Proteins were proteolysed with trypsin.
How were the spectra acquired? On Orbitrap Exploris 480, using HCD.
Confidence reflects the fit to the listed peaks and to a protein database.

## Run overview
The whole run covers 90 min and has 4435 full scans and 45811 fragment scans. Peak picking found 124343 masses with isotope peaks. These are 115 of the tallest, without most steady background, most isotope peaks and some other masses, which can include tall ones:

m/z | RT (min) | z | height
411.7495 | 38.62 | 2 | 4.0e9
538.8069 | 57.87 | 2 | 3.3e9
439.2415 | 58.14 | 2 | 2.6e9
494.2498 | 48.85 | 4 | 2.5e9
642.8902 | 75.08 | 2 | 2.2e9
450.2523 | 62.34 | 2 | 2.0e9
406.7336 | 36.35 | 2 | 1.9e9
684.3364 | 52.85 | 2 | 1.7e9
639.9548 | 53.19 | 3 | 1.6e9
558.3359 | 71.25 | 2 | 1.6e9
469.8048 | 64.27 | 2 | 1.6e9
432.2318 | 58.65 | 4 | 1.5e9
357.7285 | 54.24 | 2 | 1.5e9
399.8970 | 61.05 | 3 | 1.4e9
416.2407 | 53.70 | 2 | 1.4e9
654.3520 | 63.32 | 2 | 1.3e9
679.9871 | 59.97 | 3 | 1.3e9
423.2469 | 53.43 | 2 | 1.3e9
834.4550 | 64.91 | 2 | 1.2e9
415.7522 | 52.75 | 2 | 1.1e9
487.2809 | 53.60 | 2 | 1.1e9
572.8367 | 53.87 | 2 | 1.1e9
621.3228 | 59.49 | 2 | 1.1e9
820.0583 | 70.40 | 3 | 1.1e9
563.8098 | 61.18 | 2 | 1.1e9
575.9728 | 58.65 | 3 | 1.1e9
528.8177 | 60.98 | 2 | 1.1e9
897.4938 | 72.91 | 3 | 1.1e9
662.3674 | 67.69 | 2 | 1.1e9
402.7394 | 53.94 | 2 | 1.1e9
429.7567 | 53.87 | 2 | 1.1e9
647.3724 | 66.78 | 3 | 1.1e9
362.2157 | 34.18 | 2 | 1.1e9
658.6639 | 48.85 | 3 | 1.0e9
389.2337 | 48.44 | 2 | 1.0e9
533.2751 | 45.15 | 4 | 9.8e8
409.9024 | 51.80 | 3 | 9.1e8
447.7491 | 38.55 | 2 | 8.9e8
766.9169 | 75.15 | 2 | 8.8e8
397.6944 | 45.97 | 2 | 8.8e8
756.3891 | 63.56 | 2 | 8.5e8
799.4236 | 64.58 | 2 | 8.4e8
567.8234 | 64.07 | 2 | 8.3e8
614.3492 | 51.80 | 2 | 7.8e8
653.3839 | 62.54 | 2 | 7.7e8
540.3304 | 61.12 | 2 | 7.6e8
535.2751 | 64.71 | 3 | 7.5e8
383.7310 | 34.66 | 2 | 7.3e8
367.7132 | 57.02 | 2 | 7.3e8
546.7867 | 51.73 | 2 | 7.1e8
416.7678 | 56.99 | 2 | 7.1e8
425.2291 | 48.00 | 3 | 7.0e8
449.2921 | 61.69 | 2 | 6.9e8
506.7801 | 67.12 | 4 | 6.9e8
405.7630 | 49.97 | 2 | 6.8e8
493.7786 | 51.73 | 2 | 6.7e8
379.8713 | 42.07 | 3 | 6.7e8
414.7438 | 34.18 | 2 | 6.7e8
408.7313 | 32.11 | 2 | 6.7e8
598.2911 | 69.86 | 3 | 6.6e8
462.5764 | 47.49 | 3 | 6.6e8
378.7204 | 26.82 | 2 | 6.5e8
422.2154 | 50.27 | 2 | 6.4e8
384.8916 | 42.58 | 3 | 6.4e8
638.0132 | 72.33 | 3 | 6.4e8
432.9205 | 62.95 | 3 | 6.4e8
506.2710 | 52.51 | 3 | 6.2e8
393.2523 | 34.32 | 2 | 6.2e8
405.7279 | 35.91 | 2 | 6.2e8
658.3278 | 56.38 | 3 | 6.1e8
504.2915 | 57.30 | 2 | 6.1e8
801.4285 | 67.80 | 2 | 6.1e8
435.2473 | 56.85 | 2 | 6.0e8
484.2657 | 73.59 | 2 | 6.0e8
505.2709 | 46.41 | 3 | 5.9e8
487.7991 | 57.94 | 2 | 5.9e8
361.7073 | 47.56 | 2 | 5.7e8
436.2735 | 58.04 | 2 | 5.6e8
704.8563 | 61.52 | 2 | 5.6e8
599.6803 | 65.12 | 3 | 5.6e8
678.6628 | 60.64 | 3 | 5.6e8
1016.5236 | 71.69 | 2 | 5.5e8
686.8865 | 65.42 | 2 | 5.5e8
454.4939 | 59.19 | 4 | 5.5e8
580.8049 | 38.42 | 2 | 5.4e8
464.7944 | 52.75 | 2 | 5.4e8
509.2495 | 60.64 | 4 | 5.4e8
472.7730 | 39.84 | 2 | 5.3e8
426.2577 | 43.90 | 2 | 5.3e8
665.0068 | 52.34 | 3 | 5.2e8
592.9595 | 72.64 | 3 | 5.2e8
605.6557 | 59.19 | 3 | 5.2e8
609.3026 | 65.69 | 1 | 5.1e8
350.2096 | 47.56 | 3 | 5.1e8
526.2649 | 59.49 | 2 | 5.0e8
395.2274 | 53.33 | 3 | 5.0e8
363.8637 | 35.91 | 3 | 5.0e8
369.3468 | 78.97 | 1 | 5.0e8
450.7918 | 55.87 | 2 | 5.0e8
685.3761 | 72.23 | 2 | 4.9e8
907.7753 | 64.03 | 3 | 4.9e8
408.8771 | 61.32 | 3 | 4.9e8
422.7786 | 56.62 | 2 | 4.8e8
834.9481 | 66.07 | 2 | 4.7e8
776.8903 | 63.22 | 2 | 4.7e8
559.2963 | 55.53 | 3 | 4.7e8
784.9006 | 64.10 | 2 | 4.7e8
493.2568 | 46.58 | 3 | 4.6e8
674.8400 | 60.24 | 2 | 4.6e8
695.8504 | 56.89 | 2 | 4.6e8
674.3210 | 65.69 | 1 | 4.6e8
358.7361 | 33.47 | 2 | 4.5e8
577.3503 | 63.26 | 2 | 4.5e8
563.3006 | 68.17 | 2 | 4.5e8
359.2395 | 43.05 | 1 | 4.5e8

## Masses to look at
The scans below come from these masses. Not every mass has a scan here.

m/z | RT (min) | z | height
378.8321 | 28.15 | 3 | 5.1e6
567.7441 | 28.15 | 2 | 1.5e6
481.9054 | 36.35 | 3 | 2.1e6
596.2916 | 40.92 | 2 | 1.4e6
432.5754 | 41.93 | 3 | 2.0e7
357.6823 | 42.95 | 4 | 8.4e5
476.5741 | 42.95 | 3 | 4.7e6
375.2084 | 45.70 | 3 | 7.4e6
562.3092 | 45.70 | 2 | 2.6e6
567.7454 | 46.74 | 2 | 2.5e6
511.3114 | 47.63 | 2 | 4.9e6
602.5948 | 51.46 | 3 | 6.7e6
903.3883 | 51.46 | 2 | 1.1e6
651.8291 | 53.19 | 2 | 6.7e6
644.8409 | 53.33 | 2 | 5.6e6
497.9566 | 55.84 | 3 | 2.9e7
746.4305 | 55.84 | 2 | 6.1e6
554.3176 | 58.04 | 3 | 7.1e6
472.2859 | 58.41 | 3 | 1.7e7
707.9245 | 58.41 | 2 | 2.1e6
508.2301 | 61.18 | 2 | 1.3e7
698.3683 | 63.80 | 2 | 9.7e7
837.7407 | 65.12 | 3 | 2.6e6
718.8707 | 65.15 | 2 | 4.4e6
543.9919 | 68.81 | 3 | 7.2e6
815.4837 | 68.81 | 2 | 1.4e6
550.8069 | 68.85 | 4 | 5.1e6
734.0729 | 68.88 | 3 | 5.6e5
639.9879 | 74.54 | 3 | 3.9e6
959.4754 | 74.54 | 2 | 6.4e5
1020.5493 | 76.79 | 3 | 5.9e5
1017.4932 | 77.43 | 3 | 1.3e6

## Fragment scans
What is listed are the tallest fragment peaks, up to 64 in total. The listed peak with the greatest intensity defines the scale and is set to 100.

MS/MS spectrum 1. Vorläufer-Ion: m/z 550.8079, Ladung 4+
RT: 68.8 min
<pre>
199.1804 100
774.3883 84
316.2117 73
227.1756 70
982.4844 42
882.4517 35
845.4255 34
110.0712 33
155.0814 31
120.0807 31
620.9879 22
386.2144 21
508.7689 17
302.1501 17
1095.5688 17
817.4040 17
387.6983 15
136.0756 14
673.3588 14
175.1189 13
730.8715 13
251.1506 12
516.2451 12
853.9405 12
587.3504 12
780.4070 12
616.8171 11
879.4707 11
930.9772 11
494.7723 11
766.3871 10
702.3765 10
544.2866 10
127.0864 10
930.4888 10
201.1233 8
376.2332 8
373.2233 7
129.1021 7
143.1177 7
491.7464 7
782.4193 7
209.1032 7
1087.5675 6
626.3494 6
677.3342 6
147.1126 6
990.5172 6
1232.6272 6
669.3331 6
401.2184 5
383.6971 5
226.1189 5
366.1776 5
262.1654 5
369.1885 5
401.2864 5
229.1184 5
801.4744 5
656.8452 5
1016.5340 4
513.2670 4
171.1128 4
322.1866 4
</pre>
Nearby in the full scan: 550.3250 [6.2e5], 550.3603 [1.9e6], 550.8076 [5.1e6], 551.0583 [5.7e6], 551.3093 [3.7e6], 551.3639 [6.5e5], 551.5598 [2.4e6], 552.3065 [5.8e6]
Suggested sequence: LIIPGFVDLHLHAPQYPNR [near certain]
Ion assignments:
110.0712	imm H
120.0807	imm F
127.0864	int. PG-CO
136.0756	imm Y
155.0814	int. PG
175.1189	y1
199.1804	a2
201.1233	int. DL-CO
209.1032	int. HA
226.1189	int. PQ
227.1756	b2
229.1184	int. DL
251.1506	int. LH
302.1501	int. PGF
322.1866	int. LHA
366.1776	int. DLH
369.1885	y3-NH3
386.2144	y3
387.6983	y6²⁺
401.2184	int. PGFV
491.7464	y8²⁺
516.2451	int. PGFVD
616.8171	y10²⁺
620.9879	y16³⁺
673.3588	y11²⁺
677.3342	y5
730.8715	y12²⁺
774.3883	y6
780.4070	y13²⁺
845.4255	y7
853.9405	y14²⁺
882.4517	y15²⁺
930.9772	y16²⁺
982.4844	y8
1095.5688	y9
1232.6272	y10

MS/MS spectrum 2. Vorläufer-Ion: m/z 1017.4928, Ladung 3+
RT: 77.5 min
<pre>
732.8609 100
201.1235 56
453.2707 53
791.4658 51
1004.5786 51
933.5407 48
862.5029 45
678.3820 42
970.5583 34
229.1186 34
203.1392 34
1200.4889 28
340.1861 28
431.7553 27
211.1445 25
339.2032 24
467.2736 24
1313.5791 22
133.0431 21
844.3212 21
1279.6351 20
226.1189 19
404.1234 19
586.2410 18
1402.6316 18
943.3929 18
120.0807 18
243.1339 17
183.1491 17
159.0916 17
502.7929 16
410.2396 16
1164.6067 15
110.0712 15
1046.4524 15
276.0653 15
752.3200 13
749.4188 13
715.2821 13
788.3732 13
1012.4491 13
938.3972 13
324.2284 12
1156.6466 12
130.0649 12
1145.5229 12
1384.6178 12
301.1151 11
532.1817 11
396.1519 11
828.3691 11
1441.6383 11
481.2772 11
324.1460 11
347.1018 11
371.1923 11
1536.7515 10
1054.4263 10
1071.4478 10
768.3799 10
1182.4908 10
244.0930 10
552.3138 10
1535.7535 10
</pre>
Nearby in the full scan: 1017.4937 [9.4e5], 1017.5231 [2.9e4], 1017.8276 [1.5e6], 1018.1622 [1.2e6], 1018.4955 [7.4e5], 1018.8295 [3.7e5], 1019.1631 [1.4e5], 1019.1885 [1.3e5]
Suggested sequence: LPIEPQIAAAC[Carbamidomethyl]DQGAIEQVEEHWFDLA [very likely]
Ion assignments:
110.0712	imm H
120.0807	imm F
133.0431	imm C(cam)
159.0916	imm W
183.1491	a2
203.1392	y2
211.1445	b2
301.1151	int. DQG
324.2284	b3
339.2032	int. PQI
340.1861	int. PIE
347.1018	int. AC[Carbamidomethyl]D
371.1923	int. IEQ
396.1519	int. EEH
404.1234	int. C[Carbamidomethyl]DQ
410.2396	int. PQIA
453.2707	b4
481.2772	int. PQIAA
552.3138	int. PQIAAA
586.2410	int. HWFD
678.3820	b6
788.3732	y6
791.4658	b7
862.5029	b8
933.5407	b9
1004.5786	b10
1046.4524	y8
1145.5229	y9
1164.6067	b11
1279.6351	b12
1384.6178	y11-H2O
1402.6316	y11
1535.7535	b15
1536.7515	b15 iso1

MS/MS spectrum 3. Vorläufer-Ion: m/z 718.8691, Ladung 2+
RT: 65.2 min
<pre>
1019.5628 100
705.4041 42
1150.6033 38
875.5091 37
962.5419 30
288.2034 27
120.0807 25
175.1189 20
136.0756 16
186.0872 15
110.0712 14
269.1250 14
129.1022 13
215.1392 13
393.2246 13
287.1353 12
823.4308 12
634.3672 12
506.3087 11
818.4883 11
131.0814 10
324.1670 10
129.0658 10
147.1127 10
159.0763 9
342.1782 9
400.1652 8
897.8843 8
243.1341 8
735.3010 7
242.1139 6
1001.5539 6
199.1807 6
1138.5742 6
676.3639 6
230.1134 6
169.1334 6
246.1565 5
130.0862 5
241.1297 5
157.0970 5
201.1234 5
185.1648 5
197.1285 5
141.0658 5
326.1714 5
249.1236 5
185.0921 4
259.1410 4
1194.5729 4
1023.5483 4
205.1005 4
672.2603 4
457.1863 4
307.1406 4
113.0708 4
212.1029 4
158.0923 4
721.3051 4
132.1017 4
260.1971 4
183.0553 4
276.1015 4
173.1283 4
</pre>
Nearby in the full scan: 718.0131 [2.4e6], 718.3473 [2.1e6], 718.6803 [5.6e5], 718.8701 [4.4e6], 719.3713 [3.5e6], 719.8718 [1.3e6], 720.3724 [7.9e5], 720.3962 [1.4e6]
Suggested sequence: GAGTMGSGIAQIFAR [near certain]
Ion assignments:
120.0807	imm F
129.0658	b2
131.0814	int. GT-CO
141.0658	int. GT-H2O
158.0923	a3
159.0763	int. GT
175.1189	y1
186.0872	b3
212.1029	int. AGT-H2O
230.1134	int. AGT
246.1565	y2
259.1410	a4
269.1250	b4-H2O
276.1015	int. MGS
287.1353	b4
393.2246	y3
400.1652	b5-H2O
457.1863	b6-H2O
506.3087	y4
634.3672	y5
705.4041	y6
818.4883	y7
875.5091	y8
962.5419	y9
1001.5539	y10-H2O
1019.5628	y10
1150.6033	y11

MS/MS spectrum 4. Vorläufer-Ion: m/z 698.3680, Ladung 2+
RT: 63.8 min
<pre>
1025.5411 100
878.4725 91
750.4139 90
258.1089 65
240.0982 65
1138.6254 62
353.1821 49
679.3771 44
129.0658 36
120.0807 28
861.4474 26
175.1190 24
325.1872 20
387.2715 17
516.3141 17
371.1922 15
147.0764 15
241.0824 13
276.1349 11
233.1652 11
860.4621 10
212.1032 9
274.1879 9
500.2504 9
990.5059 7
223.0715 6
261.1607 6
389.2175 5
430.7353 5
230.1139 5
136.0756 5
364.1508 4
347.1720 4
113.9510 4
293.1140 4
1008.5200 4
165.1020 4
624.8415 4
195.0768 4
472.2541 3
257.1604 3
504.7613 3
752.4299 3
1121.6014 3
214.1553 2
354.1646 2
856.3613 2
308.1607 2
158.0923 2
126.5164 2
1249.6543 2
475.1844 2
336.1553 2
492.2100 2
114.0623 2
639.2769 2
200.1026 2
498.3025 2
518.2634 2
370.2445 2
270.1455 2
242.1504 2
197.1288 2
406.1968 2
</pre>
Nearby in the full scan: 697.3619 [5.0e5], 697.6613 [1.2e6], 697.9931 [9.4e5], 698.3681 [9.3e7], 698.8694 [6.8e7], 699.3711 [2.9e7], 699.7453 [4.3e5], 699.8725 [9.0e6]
Suggested sequence: EQLFQAYEIVR [near certain]
Ion assignments:
120.0807	imm F
136.0756	imm Y
158.0923	y1-NH3
175.1190	y1
200.1026	int. QA
214.1553	int. QL-CO
230.1139	a2
233.1652	int. LF-CO
240.0982	b2-H2O
241.0824	b2-NH3
242.1504	int. QL
257.1604	y2-NH3
258.1089	b2
261.1607	int. LF
274.1879	y2
276.1349	int. FQ
293.1140	int. YE
347.1720	int. FQA
353.1821	b3-H2O
354.1646	b3-NH3
364.1508	int. AYE
370.2445	y3-NH3
371.1922	b3
387.2715	y3
389.2175	int. QLF
406.1968	int. YEI
430.7353	y7-H2O²⁺
492.2100	int. QAYE
498.3025	y4-H2O
500.2504	b4-H2O
504.7613	y8-NH3²⁺
516.3141	y4
518.2634	b4
624.8415	y10-H2O²⁺
679.3771	y5
750.4139	y6
860.4621	y7-H2O
861.4474	y7-NH3
878.4725	y7
1008.5200	y8-NH3
1025.5411	y8
1121.6014	y9-NH3
1138.6254	y9
1249.6543	y10-NH3

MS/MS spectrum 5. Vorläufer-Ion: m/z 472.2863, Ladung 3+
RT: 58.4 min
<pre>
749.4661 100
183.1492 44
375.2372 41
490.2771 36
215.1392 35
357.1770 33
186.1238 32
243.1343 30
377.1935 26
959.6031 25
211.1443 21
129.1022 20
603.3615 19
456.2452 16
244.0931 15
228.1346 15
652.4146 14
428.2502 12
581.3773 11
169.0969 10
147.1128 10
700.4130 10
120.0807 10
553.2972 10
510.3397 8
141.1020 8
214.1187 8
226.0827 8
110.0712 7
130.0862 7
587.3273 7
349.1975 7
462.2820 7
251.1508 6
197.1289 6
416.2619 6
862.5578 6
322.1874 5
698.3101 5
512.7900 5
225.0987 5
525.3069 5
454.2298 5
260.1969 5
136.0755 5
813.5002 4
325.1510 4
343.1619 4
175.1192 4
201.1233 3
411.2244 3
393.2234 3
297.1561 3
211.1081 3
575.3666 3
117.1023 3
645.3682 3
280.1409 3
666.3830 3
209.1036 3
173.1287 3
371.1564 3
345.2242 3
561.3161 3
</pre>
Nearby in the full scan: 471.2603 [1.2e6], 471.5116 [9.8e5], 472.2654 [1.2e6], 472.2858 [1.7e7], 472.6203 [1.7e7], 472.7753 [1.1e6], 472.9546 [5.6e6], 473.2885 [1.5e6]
Suggested sequence: LENVPLPAAHIIK [near certain]
Ion assignments:
110.0712	imm H
129.1022	y1-H2O
130.0862	y1-NH3
141.1020	int. PA-CO
147.1128	y1
169.0969	int. PA
183.1492	int. PL-CO
186.1238	int. NV-CO
197.1289	int. VP
209.1036	int. AH
211.1443	int. PL
214.1187	int. NV
215.1392	a2
226.0827	int. EN-H2O
243.1343	b2
244.0931	int. EN
251.1508	int. HI
260.1969	y2
280.1409	int. AAH
322.1874	int. AHI
325.1510	int. ENV-H2O
343.1619	int. ENV
357.1770	b3
375.2372	y7²⁺
377.1935	int. PAAH
393.2234	int. AAHI
428.2502	a4
456.2452	b4
490.2771	int. PAAHI
510.3397	y4
525.3069	a5
553.2972	b5
581.3773	y5
587.3273	int. PLPAAH
603.3615	int. PAAHII
652.4146	y6
666.3830	b6
749.4661	y7
862.5578	y8
959.6031	y9

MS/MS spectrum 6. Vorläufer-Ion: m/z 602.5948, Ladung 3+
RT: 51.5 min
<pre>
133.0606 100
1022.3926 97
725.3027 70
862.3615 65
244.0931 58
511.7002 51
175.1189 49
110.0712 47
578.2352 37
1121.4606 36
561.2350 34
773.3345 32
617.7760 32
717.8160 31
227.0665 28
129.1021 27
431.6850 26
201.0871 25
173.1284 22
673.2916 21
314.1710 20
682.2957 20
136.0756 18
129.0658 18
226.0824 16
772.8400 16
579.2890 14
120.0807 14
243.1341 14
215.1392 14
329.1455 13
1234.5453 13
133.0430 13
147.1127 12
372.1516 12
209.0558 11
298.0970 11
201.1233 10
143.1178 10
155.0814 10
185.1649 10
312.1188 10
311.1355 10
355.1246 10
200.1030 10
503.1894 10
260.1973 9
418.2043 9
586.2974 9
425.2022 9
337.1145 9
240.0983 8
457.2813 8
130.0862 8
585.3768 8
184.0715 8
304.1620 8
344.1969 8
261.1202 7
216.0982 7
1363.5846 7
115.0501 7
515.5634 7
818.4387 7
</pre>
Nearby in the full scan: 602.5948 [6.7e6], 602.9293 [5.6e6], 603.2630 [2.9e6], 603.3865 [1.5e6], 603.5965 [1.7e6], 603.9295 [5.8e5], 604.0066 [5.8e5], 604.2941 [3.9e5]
Suggested sequence: DQQAELVC[Carbamidomethyl]HFC[Carbamidomethyl]NER [near certain]
Ion assignments:
110.0712	imm H
120.0807	imm F
133.0430	imm C(cam)
175.1189	y1
200.1030	int. QA
201.0871	int. AE
215.1392	int. EL-CO
216.0982	a2
226.0824	b2-H2O
227.0665	b2-NH3
243.1341	int. EL
244.0931	b2
298.0970	int. C[Carbamidomethyl]H
304.1620	y2
311.1355	int. QAE-H2O
314.1710	int. AEL
329.1455	int. QAE
355.1246	b3-NH3
372.1516	b3
418.2043	y3
431.6850	y6²⁺
503.1894	y7-NH3²⁺
511.7002	y7²⁺
561.2350	y8²⁺
578.2352	y4
617.7760	y9²⁺
673.2916	y10-H2O²⁺
682.2957	y10²⁺
717.8160	y11²⁺
725.3027	y5
772.8400	y12-H2O²⁺
773.3345	y12-NH3²⁺
862.3615	y6
1022.3926	y7
1121.4606	y8
1234.5453	y9
1363.5846	y10

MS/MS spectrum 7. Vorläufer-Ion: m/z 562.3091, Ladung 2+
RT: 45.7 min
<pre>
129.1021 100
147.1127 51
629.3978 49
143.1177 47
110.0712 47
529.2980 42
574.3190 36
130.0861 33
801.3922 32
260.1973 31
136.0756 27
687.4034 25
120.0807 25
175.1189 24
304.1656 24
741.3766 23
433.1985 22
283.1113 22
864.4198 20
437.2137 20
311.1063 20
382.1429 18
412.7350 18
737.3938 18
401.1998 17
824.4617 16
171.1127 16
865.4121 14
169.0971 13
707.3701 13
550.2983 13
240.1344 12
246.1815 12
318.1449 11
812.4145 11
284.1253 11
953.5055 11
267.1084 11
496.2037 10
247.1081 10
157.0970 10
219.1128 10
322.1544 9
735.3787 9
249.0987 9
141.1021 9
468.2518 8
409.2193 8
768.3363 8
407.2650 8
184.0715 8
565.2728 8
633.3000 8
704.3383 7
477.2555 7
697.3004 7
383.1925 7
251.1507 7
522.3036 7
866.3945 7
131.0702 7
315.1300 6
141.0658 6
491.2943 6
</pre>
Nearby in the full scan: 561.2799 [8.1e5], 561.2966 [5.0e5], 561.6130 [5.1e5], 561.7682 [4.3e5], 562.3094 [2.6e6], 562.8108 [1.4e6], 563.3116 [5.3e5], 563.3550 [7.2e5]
Suggested sequence: GIEHIGQELK [near certain]
Ion assignments:
110.0712	imm H
129.1021	y1-H2O
130.0861	y1-NH3
143.1177	a2
147.1127	y1
171.1127	b2
260.1973	y2
304.1656	b6²⁺
315.1300	int. GQE
409.2193	a4
412.7350	y7²⁺
437.2137	b4
468.2518	y8-H2O²⁺
477.2555	y8²⁺
522.3036	a5
550.2983	b5
574.3190	y5
687.4034	y6
735.3787	b7
824.4617	y7
864.4198	b8
953.5055	y8

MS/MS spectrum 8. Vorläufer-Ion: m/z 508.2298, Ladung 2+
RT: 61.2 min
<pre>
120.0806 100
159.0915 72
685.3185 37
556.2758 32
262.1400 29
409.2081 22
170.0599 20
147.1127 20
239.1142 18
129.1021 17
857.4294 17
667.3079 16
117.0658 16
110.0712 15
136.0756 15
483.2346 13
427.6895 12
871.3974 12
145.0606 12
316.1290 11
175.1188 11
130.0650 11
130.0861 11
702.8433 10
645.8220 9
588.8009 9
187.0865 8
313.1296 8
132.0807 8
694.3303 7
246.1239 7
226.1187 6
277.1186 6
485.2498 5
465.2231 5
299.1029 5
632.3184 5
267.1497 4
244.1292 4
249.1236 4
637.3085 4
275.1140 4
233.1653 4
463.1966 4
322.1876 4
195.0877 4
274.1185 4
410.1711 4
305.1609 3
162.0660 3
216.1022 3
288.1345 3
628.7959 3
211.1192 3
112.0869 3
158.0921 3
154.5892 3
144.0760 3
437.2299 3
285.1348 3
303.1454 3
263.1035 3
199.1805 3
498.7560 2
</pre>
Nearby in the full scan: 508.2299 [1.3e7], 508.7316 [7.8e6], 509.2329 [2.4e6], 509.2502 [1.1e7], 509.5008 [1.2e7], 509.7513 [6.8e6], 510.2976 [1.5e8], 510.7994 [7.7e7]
Suggested sequence: GSWEFFDK [near certain]
Ion assignments:
117.0658	a2
120.0806	imm F
129.1021	y1-H2O
130.0861	y1-NH3
145.0606	b2
147.1127	y1
159.0915	imm W
244.1292	y2-H2O
246.1239	int. SW-CO
249.1236	int. EF-CO
262.1400	y2
263.1035	int. FD
274.1185	int. SW
277.1186	int. EF
288.1345	int. WE-CO
303.1454	a3
313.1296	b3-H2O
316.1290	int. WE
409.2081	y3
410.1711	int. FFD
427.6895	y6-NH3²⁺
463.1966	int. WEF
556.2758	y4
667.3079	y5-H2O
685.3185	y5
871.3974	y6

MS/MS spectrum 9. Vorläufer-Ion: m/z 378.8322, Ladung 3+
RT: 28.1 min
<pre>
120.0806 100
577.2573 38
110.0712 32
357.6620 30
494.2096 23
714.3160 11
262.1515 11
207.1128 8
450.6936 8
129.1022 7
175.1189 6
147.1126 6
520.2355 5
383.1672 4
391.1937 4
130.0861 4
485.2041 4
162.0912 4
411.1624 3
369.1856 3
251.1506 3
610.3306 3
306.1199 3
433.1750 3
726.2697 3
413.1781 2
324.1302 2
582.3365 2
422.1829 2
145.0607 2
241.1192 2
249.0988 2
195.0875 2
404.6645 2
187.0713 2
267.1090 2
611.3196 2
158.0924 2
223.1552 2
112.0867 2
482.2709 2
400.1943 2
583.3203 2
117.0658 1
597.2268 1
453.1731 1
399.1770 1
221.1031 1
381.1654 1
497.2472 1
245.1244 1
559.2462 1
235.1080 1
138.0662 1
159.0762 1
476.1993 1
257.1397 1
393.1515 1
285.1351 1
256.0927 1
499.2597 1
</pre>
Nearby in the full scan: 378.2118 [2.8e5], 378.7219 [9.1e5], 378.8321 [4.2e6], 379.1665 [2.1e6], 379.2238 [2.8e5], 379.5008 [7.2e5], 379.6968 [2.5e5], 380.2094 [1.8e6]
Suggested sequence: FSGEHGEESR [near certain]
Ion assignments:
110.0712	imm H
112.0867	imm R-NH3
117.0658	int. SG-CO
120.0806	imm F
145.0607	int. SG
158.0924	y1-NH3
159.0762	int. GE-CO
175.1189	y1
187.0713	int. GE
195.0875	int. HG
207.1128	a2
235.1080	b2
245.1244	y2-NH3
249.0988	int. EH-H2O
262.1515	y2
267.1090	int. EH
306.1199	int. GEH-H2O
324.1302	int. GEH
357.6620	y6²⁺
391.1937	y3
411.1624	int. SGEH
413.1781	y7-H2O²⁺
422.1829	y7²⁺
450.6936	y8²⁺
453.1731	int. EHGE
485.2041	y9-H2O²⁺
494.2096	y9²⁺
520.2355	y4
559.2462	y5-H2O
577.2573	y5
714.3160	y6

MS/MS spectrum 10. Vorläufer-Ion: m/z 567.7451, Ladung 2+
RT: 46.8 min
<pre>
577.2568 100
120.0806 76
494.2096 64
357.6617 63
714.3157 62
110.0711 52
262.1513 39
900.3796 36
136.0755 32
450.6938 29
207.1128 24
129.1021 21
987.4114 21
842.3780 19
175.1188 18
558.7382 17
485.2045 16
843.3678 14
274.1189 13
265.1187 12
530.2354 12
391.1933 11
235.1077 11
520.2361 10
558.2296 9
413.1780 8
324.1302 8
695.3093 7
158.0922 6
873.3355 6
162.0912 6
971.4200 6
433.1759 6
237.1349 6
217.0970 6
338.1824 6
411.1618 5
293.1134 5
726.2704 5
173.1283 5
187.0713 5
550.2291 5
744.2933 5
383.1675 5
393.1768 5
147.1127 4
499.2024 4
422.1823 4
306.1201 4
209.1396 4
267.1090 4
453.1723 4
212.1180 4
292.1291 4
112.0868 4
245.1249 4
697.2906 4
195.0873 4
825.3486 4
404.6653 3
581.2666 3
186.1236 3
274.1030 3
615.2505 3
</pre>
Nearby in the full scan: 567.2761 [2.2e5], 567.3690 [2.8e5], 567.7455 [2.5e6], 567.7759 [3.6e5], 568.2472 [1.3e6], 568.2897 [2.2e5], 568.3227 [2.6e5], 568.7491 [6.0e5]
Same neutral mass as scan 9, in a different charge state, but 19 min later. Recurring here: scan 9's y3, y4, y5, y6, y6²⁺, y7²⁺, y8²⁺ and y9²⁺.
Suggested sequence: FSGEHGEESR [near certain]
Ion assignments:
110.0711	imm H
112.0868	imm R-NH3
120.0806	imm F
158.0922	y1-NH3
175.1188	y1
187.0713	int. GE
195.0873	int. HG
207.1128	a2
217.0970	b2-H2O
235.1077	b2
245.1249	y2-NH3
262.1513	y2
267.1090	int. EH
274.1030	int. SGE
274.1189	b3-H2O
292.1291	b3
306.1201	int. GEH-H2O
324.1302	int. GEH
357.6617	y6²⁺
391.1933	y3
411.1618	int. SGEH
413.1780	y7-H2O²⁺
422.1823	y7²⁺
450.6938	y8²⁺
453.1723	int. EHGE
485.2045	y9-H2O²⁺
494.2096	y9²⁺
520.2361	y4
530.2354	a5
558.2296	b5
558.7382	prec-H2O²⁺
577.2568	y5
615.2505	b6
697.2906	y6-NH3
714.3157	y6
744.2933	b7
825.3486	y7-H2O
873.3355	b8
900.3796	y8
987.4114	y9

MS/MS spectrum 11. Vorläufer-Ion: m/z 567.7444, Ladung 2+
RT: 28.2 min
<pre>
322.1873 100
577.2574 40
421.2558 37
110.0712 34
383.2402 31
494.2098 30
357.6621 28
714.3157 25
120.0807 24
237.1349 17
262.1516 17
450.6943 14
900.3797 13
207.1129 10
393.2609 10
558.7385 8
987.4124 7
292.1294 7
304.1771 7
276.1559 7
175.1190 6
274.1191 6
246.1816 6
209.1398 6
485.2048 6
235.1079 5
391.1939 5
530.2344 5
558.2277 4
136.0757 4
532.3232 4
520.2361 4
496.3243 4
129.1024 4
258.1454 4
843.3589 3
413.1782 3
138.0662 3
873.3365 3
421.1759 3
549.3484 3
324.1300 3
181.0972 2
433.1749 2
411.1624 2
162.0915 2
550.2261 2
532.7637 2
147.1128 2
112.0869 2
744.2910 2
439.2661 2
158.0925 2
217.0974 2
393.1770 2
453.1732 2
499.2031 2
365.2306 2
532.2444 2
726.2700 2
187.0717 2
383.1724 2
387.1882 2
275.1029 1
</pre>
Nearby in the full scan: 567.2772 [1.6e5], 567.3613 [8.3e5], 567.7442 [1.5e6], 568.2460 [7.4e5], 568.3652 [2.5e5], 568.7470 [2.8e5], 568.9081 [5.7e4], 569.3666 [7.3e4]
Same neutral mass as scan 9, in a different charge state and at about the same time. Recurring here: scan 9's y2, y3, y4, y5, y6, y6²⁺, y8²⁺ and y9²⁺.
Suggested sequence: FSGEHGEESR [near certain]
Ion assignments:
110.0712	imm H
112.0869	imm R-NH3
120.0807	imm F
158.0925	y1-NH3
175.1190	y1
187.0717	int. GE
207.1129	a2
217.0974	b2-H2O
235.1079	b2
262.1516	y2
274.1191	b3-H2O
292.1294	b3
324.1300	int. GEH
357.6621	y6²⁺
391.1939	y3
393.1770	a4
411.1624	int. SGEH
413.1782	y7-H2O²⁺
421.1759	b4
450.6943	y8²⁺
453.1732	int. EHGE
485.2048	y9-H2O²⁺
494.2098	y9²⁺
520.2361	y4
530.2344	a5
558.2277	b5
558.7385	prec-H2O²⁺
577.2574	y5
714.3157	y6
744.2910	b7
843.3589	y7
873.3365	b8
900.3797	y8
987.4124	y9

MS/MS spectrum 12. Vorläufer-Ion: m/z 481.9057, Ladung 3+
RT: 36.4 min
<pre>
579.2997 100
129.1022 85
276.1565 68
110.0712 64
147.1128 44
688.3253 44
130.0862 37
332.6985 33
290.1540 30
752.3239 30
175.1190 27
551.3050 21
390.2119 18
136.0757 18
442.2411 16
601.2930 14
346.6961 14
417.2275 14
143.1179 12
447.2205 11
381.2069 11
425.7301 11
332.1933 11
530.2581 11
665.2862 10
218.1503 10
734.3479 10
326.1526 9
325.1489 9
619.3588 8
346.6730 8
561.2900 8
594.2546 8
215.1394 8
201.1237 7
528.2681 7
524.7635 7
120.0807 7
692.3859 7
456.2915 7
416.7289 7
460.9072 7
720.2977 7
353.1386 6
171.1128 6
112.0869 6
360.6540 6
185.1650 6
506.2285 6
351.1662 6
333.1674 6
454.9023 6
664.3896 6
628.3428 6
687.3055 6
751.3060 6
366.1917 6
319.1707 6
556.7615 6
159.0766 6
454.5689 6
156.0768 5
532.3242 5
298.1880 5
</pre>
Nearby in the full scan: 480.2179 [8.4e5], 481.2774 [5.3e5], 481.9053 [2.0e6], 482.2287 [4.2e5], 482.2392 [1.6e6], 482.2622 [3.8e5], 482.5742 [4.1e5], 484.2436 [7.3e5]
Suggested sequence: GIRDHLSAM[Oxidation]DNAK [near certain]
Ion assignments:
110.0712	imm H
112.0869	imm R-NH3
129.1022	y1-H2O
130.0862	y1-NH3
143.1179	a2
147.1128	y1
159.0766	int. SA
171.1128	b2
201.1237	y2-NH3
218.1503	y2
290.1540	b5²⁺
332.1933	y3
346.6961	b6²⁺
381.2069	b7-H2O²⁺
390.2119	b7²⁺
416.7289	b8-H2O²⁺
425.7301	b8²⁺
442.2411	b4
447.2205	y4
530.2581	y5-CH4SO
551.3050	a5
556.7615	b10²⁺
561.2900	b5-H2O
579.2997	b5
594.2546	y5
601.2930	y6-CH4SO
664.3896	a6
665.2862	y6
688.3253	y7-CH4SO
692.3859	b6
752.3239	y7

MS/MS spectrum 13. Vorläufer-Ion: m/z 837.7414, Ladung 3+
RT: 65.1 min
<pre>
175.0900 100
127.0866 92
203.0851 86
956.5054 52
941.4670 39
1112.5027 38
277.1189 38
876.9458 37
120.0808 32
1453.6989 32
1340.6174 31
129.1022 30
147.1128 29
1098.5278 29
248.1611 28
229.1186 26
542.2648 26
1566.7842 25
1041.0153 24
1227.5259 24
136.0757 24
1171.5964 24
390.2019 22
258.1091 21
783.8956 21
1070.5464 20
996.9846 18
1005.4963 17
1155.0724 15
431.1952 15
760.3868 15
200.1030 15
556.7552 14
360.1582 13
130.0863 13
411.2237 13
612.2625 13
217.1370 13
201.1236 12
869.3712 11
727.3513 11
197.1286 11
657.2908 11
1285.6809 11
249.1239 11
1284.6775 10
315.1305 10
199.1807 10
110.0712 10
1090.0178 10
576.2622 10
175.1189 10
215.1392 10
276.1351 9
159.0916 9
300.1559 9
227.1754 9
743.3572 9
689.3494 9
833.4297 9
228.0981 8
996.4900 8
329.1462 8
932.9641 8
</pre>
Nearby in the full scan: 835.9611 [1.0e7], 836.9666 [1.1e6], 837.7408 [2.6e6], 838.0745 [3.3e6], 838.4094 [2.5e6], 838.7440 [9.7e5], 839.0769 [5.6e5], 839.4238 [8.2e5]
Suggested sequence: AMLDAQESVIILDSRPDDMYTK [near certain]
Ion assignments:
129.1022	y1-H2O
130.0863	y1-NH3
136.0757	imm Y
147.1128	y1
175.0900	a2
199.1807	int. II-CO
200.1030	int. AQ
201.1236	int. LD-CO
203.0851	b2
227.1754	int. II
229.1186	int. LD
248.1611	y2
258.1091	int. QE
300.1559	int. LDA
315.1305	int. DAQ
329.1462	y5²⁺
360.1582	int. MLD
411.2237	y3
431.1952	b4
542.2648	y4
556.7552	y9²⁺
657.2908	y5
727.3513	y12²⁺
783.8956	y13²⁺
833.4297	y14²⁺
869.3712	y7
876.9458	y15²⁺
941.4670	y16²⁺
996.4900	y17-H2O²⁺
996.9846	y17-NH3²⁺
1005.4963	y17²⁺
1041.0153	y18²⁺
1090.0178	y19-NH3²⁺
1098.5278	y19²⁺
1112.5027	y9
1155.0724	y20²⁺
1171.5964	b11
1227.5259	y10
1284.6775	b12
1285.6809	b12 iso1
1340.6174	y11
1453.6989	y12
1566.7842	y13

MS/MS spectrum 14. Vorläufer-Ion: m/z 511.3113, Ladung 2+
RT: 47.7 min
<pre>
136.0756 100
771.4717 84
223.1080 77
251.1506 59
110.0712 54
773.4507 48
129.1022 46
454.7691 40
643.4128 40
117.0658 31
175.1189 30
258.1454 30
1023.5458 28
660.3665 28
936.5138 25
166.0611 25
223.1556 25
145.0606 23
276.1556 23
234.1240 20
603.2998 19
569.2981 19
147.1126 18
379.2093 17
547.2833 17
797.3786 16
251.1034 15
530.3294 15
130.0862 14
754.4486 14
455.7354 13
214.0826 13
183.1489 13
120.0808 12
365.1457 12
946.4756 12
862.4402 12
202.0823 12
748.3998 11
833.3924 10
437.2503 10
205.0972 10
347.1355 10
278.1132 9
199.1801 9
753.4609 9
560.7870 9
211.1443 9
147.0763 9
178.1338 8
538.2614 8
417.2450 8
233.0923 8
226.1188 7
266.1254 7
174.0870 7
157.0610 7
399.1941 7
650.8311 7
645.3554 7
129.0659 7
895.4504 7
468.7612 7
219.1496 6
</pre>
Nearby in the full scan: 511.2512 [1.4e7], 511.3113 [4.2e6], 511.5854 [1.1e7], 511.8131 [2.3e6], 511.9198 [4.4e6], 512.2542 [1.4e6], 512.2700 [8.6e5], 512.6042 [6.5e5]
Suggested sequence: LHQLIIER [near certain]
Ion assignments:
110.0712	imm H
175.1189	y1
223.1556	a2
251.1506	b2
379.2093	b3
417.2450	y3
454.7691	y7²⁺
530.3294	y4
643.4128	y5
753.4609	y6-H2O
754.4486	y6-NH3
771.4717	y6
Another precursor seems to contribute: GSSYNSYLIRDEK/3 at m/z 511.25, with b2 145.0606, y1 147.1126, y2 276.1556, y4 547.2833, y5 660.3665, y6 773.4507, y7 936.5138, y8 1023.5458

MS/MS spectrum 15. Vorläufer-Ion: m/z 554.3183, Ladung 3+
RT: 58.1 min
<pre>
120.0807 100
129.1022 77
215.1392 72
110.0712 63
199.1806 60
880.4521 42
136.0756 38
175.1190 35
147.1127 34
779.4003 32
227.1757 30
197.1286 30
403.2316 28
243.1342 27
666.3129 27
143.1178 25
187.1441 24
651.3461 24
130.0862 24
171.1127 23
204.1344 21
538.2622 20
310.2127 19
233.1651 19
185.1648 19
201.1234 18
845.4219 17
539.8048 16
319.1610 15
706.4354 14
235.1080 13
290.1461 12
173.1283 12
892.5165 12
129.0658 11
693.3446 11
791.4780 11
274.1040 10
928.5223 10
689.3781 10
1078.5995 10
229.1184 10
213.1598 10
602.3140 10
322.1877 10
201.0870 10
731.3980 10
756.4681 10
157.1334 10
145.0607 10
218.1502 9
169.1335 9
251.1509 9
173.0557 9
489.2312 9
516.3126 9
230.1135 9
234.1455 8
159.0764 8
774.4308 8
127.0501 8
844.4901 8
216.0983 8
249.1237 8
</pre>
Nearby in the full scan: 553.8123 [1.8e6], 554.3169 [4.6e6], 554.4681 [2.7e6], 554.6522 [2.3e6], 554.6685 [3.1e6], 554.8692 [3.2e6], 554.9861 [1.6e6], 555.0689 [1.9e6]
Suggested sequence: IGILDAPHLQGSQIAK [near certain]
Ion assignments:
110.0712	imm H
129.1022	y1-H2O
130.0862	y1-NH3
143.1178	a2
147.1127	y1
171.1127	b2
201.1234	y2-NH3
218.1502	y2
539.8048	y10²⁺
689.3781	y13²⁺
731.3980	y7
774.4308	y15²⁺
844.4901	y8
1078.5995	y10

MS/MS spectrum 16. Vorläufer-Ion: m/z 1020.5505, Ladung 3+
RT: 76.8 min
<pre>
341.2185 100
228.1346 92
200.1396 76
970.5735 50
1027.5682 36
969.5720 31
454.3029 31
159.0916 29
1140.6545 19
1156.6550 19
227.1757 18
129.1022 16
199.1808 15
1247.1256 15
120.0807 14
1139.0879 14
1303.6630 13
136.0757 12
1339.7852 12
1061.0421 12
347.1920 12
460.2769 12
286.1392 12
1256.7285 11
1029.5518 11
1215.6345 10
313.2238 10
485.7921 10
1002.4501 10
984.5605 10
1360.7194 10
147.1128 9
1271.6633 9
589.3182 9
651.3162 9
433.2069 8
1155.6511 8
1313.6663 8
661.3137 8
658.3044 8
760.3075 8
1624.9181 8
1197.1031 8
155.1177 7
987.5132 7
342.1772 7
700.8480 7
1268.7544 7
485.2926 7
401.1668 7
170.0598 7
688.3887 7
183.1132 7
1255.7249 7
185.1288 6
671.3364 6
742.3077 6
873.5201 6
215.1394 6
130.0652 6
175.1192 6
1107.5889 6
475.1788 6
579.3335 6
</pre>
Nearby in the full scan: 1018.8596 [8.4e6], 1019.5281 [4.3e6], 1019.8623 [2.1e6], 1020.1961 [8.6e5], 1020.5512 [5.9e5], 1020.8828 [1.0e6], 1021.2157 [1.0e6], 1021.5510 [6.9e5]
Suggested sequence: NILIITDGVFSM[Oxidation]DGDIAKLPEIVELAEK [near certain]
Ion assignments:
120.0807	imm F
129.1022	y1-H2O
147.1128	y1
185.1288	int. IA
199.1808	int. IL-CO
200.1396	a2
215.1394	int. IT
227.1757	int. IL
228.1346	b2
286.1392	int. GDI
313.2238	a3
341.2185	b3
347.1920	y3
401.1668	int. DGDI
454.3029	b4
460.2769	y4
589.3182	y5
688.3887	y6
987.5132	y18²⁺
1027.5682	y9
1061.0421	y19²⁺
1139.0879	y21²⁺
1140.6545	y10
1155.6511	b11-H2O
1247.1256	y23²⁺
1268.7544	y11
1271.6633	y24-CH4SO²⁺
1303.6630	y24²⁺
1339.7852	y12
1624.9181	y15

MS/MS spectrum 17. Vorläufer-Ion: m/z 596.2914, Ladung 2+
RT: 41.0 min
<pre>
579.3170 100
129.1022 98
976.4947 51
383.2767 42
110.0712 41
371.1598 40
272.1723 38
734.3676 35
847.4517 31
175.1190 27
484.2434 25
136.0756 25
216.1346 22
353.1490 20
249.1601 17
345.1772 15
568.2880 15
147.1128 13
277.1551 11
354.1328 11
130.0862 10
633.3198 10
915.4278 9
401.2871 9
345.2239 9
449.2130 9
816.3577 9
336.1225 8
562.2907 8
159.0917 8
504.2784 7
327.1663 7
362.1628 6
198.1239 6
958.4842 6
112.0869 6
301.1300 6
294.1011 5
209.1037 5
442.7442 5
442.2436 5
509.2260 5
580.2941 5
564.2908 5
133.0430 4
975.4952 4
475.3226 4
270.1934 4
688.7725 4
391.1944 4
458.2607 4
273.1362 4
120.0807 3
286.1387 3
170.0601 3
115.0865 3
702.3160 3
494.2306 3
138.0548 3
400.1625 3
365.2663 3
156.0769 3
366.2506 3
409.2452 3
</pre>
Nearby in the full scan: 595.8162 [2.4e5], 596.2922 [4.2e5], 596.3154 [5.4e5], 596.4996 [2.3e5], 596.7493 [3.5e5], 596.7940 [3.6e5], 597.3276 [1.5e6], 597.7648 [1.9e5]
Suggested sequence: YLVNNSNDPR [toss-up]
Ion assignments:
112.0869	imm R-NH3
136.0756	imm Y
175.1190	y1
249.1601	a2
272.1723	y2
277.1551	b2
449.2130	y8-H2O²⁺
702.3160	y6
816.3577	y7
915.4278	y8

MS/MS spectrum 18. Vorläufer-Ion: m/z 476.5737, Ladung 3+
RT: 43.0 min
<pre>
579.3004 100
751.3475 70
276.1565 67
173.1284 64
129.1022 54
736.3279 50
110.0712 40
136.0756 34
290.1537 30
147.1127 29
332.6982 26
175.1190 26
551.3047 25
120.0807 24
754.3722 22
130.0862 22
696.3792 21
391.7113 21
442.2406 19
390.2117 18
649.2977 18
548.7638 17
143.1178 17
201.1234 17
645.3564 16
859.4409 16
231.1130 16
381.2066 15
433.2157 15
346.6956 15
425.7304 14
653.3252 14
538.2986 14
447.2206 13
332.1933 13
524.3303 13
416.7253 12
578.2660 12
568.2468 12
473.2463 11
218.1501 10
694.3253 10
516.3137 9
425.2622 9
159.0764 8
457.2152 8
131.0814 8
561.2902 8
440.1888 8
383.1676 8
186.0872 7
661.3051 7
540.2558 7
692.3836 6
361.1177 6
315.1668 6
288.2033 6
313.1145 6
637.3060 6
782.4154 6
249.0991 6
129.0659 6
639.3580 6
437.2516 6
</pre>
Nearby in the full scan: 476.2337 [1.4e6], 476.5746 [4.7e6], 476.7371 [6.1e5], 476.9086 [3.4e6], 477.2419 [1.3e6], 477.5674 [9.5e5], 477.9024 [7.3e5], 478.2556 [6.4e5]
Relative to scan 12, this peptide measures about 16.00 Da lighter. Recurring here: that scan's b6, b6²⁺, b7²⁺, b8²⁺, y1, y2, y3 and y4. Moved by the same mass, divided by the ion's charge: scan 12's b10²⁺ to 548.7638, y5 to 578.2660, y6 to 649.2977, y7 to 736.3279.
Suggested sequence: GIRDHLSAMDNAK [near certain]
Ion assignments:
110.0712	imm H
129.1022	y1-H2O
130.0862	y1-NH3
131.0814	int. SA-CO
143.1178	a2
147.1127	y1
159.0764	int. SA
186.0872	int. NA
201.1234	y2-NH3
218.1501	y2
290.1537	b5²⁺
315.1668	y3-NH3
332.1933	y3
346.6956	b6²⁺
361.1177	int. MDN
381.2066	b7-H2O²⁺
390.2117	b7²⁺
416.7253	b8-H2O²⁺
425.7304	b8²⁺
442.2406	b4
447.2206	y4
540.2558	b10-NH3²⁺
548.7638	b10²⁺
551.3047	a5
561.2902	b5-H2O
578.2660	y5
579.3004	b5
649.2977	y6
692.3836	b6
736.3279	y7
Another precursor seems to contribute: QFSADKTDTYVR/3 at m/z 477.57, with y1 175.1190, y3 437.2516, y4 538.2986, y5 653.3252, y6 754.3722

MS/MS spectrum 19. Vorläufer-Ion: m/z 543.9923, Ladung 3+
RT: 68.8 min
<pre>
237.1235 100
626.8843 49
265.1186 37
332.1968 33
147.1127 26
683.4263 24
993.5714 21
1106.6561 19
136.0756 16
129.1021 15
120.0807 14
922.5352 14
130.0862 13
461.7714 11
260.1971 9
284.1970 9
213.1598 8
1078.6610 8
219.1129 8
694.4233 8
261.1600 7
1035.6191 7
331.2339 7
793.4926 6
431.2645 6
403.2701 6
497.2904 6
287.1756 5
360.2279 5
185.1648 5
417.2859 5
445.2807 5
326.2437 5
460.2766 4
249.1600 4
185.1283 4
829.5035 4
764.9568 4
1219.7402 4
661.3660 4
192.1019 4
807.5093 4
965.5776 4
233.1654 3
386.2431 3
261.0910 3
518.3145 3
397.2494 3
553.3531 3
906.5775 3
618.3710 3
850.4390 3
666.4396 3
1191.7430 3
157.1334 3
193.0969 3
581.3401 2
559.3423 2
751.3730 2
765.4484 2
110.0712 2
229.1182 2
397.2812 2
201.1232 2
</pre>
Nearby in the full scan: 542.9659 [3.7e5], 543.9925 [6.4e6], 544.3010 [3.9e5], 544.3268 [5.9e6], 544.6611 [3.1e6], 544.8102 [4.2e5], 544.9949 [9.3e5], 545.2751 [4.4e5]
Suggested sequence: TYIPIRDVLVEAIK [near certain]
Ion assignments:
129.1021	y1-H2O
130.0862	y1-NH3
136.0756	imm Y
147.1127	y1
157.1334	int. AI-CO
185.1283	int. AI
185.1648	int. VL-CO
201.1232	int. VE-CO
213.1598	int. VL
229.1182	int. VE
237.1235	a2
260.1971	y2
265.1186	b2
331.2339	y3
460.2766	y4
559.3423	y5
581.3401	int. PIRDV
618.3710	y11-NH3²⁺
626.8843	y11²⁺
683.4263	y12²⁺
694.4233	int. PIRDVL
764.9568	y13²⁺

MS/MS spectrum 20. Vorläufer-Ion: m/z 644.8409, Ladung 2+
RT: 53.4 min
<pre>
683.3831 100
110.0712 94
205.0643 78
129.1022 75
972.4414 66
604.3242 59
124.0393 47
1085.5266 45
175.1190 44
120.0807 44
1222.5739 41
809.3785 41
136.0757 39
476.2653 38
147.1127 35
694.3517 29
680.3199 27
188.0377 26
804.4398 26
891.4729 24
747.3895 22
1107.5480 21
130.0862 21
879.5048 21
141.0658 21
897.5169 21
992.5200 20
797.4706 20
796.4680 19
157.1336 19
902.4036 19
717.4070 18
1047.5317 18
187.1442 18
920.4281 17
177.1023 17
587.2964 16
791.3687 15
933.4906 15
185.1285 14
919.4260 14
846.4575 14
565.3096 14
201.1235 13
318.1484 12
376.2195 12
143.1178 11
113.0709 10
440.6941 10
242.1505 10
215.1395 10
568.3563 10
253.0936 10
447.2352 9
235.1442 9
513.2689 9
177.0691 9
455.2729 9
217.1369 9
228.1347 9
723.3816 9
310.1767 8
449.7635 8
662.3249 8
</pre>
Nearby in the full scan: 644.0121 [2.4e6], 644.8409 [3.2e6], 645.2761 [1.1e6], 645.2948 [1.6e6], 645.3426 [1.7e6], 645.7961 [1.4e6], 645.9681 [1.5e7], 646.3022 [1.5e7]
Suggested sequence: AGINSVEELTQK [very likely]
Ion assignments:
129.1022	y1-H2O
130.0862	y1-NH3
147.1127	y1
242.1505	b3
376.2195	y3
747.3895	y6
846.4575	y7
933.4906	y8
1047.5317	y9

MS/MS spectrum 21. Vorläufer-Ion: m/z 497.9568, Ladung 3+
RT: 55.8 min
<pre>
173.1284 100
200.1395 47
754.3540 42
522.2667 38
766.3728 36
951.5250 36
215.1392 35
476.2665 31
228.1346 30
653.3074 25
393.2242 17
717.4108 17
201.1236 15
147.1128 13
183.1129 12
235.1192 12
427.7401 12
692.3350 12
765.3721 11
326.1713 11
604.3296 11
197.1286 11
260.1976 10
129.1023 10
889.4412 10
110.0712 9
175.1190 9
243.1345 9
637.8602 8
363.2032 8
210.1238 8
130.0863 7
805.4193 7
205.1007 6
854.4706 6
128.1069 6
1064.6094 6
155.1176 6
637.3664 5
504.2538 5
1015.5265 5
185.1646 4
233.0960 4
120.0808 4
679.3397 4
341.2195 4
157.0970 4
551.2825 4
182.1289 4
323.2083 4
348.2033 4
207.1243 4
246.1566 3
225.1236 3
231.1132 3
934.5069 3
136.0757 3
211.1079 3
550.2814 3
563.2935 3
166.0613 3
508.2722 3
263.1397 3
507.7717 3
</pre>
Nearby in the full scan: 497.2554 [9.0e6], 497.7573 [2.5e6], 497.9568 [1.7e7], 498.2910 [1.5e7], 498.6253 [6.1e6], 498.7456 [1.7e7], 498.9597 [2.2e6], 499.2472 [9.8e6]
Suggested sequence: TVQVIPHITNEIK [near certain]
Ion assignments:
110.0712	imm H
129.1023	y1-H2O
130.0863	y1-NH3
147.1128	y1
173.1284	a2
183.1129	b2-H2O
201.1236	b2
260.1976	y2
341.2195	int. QVI
348.2033	int. IPH
427.7401	y7²⁺
476.2665	y8²⁺
563.2935	int. PHITN
604.3296	y5
637.3664	y11-H2O²⁺
637.8602	y11-NH3²⁺
692.3350	int. PHITNE
717.4108	y6
854.4706	y7
934.5069	y8-NH3
951.5250	y8
1064.6094	y9

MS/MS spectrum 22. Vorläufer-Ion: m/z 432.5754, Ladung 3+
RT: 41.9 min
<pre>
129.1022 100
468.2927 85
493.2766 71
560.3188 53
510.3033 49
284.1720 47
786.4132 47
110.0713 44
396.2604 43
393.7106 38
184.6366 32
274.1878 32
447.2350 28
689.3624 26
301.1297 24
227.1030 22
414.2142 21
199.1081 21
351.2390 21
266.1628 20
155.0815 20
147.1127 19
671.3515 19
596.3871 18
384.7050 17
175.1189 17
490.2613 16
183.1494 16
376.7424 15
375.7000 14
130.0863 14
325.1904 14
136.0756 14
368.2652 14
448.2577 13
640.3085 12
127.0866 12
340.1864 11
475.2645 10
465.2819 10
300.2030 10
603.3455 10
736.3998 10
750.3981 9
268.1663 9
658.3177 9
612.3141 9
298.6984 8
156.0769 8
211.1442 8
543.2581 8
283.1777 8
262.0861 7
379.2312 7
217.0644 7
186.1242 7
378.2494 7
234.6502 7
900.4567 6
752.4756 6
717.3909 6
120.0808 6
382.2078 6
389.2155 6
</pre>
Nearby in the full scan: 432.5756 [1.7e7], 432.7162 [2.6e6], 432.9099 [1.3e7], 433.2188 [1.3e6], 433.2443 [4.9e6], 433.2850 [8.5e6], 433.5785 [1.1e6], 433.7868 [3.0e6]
Suggested sequence: KGPINPELYHK [near certain]
Ion assignments:
110.0713	imm H
127.0866	int. GP-CO
129.1022	y1-H2O
130.0863	y1-NH3
136.0756	imm Y
147.1127	y1
155.0815	int. GP
183.1494	int. PI-CO
186.1242	b2
199.1081	int. PE-CO
211.1442	int. PI
227.1030	int. PE
266.1628	y2-H2O
268.1663	int. GPI
283.1777	b3
284.1720	y2
301.1297	int. YH
340.1864	int. PEL
368.2652	a4
378.2494	b4-H2O
379.2312	b4-NH3
382.2078	int. GPIN
384.7050	y6-H2O²⁺
393.7106	y6²⁺
396.2604	b4
414.2142	int. LYH
447.2350	y3
493.2766	b5-NH3
510.3033	b5
543.2581	int. ELYH
560.3188	y4
640.3085	int. PELYH
671.3515	y5-H2O
689.3624	y5
736.3998	b7
786.4132	y6
900.4567	y7

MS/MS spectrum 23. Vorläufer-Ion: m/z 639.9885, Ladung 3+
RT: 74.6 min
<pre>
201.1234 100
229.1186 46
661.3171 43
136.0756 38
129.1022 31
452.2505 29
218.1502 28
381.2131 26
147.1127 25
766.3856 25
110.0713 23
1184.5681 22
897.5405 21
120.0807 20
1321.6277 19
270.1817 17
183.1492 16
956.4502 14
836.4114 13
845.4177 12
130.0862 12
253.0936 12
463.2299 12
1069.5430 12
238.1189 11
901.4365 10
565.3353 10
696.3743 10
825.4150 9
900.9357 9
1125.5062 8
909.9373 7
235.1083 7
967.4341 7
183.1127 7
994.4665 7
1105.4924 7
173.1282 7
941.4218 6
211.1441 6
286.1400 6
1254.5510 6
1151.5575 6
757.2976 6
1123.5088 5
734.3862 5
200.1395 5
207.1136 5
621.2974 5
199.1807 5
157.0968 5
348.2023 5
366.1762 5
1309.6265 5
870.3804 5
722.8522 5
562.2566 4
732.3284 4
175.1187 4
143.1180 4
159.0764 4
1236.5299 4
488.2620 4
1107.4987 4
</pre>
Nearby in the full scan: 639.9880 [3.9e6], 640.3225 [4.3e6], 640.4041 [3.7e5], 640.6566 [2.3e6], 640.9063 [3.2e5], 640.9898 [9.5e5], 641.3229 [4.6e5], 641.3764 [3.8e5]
Suggested sequence: VEGTPIHDIMEMIAYAK [near certain]
Ion assignments:
110.0713	imm H
129.1022	y1-H2O
130.0862	y1-NH3
136.0756	imm Y
147.1127	y1
159.0764	int. GT
183.1492	int. PI-CO
200.1395	y2-H2O
201.1234	a2
207.1136	int. AY-CO
211.1441	int. PI
218.1502	y2
229.1186	b2
235.1083	int. AY
253.0936	int. HD
286.1400	b3
348.2023	int. PIH
366.1762	int. IHD
381.2131	y3
452.2505	y4
463.2299	int. PIHD
565.3353	y5
661.3171	y11²⁺
696.3743	y6
734.3862	b7
766.3856	y13²⁺
825.4150	y7
836.4114	y15-H2O²⁺
845.4177	y15²⁺
900.9357	y16-H2O²⁺
901.4365	y16-NH3²⁺
909.9373	y16²⁺
956.4502	y8
1069.5430	y9
1184.5681	y10
1321.6277	y11

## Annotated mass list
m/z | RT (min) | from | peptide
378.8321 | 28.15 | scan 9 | FSGEHGEESR
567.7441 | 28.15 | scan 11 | FSGEHGEESR
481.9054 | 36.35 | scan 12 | GIRDHLSAM[Oxidation]DNAK
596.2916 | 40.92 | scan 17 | YLVNNSNDPR (uncertain)
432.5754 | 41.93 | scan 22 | KGPINPELYHK
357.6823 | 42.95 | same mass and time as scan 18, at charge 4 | GIRDHLSAMDNAK
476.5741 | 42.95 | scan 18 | GIRDHLSAMDNAK
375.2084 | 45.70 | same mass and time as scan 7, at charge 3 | GIEHIGQELK
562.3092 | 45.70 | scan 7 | GIEHIGQELK
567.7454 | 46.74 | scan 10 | FSGEHGEESR
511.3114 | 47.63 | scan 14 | LHQLIIER
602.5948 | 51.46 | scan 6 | DQQAELVC[Carbamidomethyl]HFC[Carbamidomethyl]NER
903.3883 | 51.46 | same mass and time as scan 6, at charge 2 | DQQAELVC[Carbamidomethyl]HFC[Carbamidomethyl]NER
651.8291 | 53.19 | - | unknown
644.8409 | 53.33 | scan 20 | AGINSVEELTQK
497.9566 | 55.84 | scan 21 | TVQVIPHITNEIK
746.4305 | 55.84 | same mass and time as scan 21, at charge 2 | TVQVIPHITNEIK
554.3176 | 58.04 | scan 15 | IGILDAPHLQGSQIAK
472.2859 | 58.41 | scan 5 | LENVPLPAAHIIK
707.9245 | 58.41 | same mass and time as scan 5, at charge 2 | LENVPLPAAHIIK
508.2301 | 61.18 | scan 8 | GSWEFFDK
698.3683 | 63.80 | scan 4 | EQLFQAYEIVR
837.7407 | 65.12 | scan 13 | AMLDAQESVIILDSRPDDMYTK
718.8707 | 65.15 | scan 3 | GAGTMGSGIAQIFAR
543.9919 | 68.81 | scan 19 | TYIPIRDVLVEAIK
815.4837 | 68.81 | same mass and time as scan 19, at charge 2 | TYIPIRDVLVEAIK
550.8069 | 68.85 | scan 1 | LIIPGFVDLHLHAPQYPNR
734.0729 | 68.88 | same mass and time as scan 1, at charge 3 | LIIPGFVDLHLHAPQYPNR
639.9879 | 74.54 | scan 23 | VEGTPIHDIMEMIAYAK
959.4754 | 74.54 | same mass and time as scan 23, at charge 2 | VEGTPIHDIMEMIAYAK
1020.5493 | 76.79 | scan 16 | NILIITDGVFSM[Oxidation]DGDIAKLPEIVELAEK
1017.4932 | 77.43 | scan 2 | LPIEPQIAAAC[Carbamidomethyl]DQGAIEQVEEHWFDLA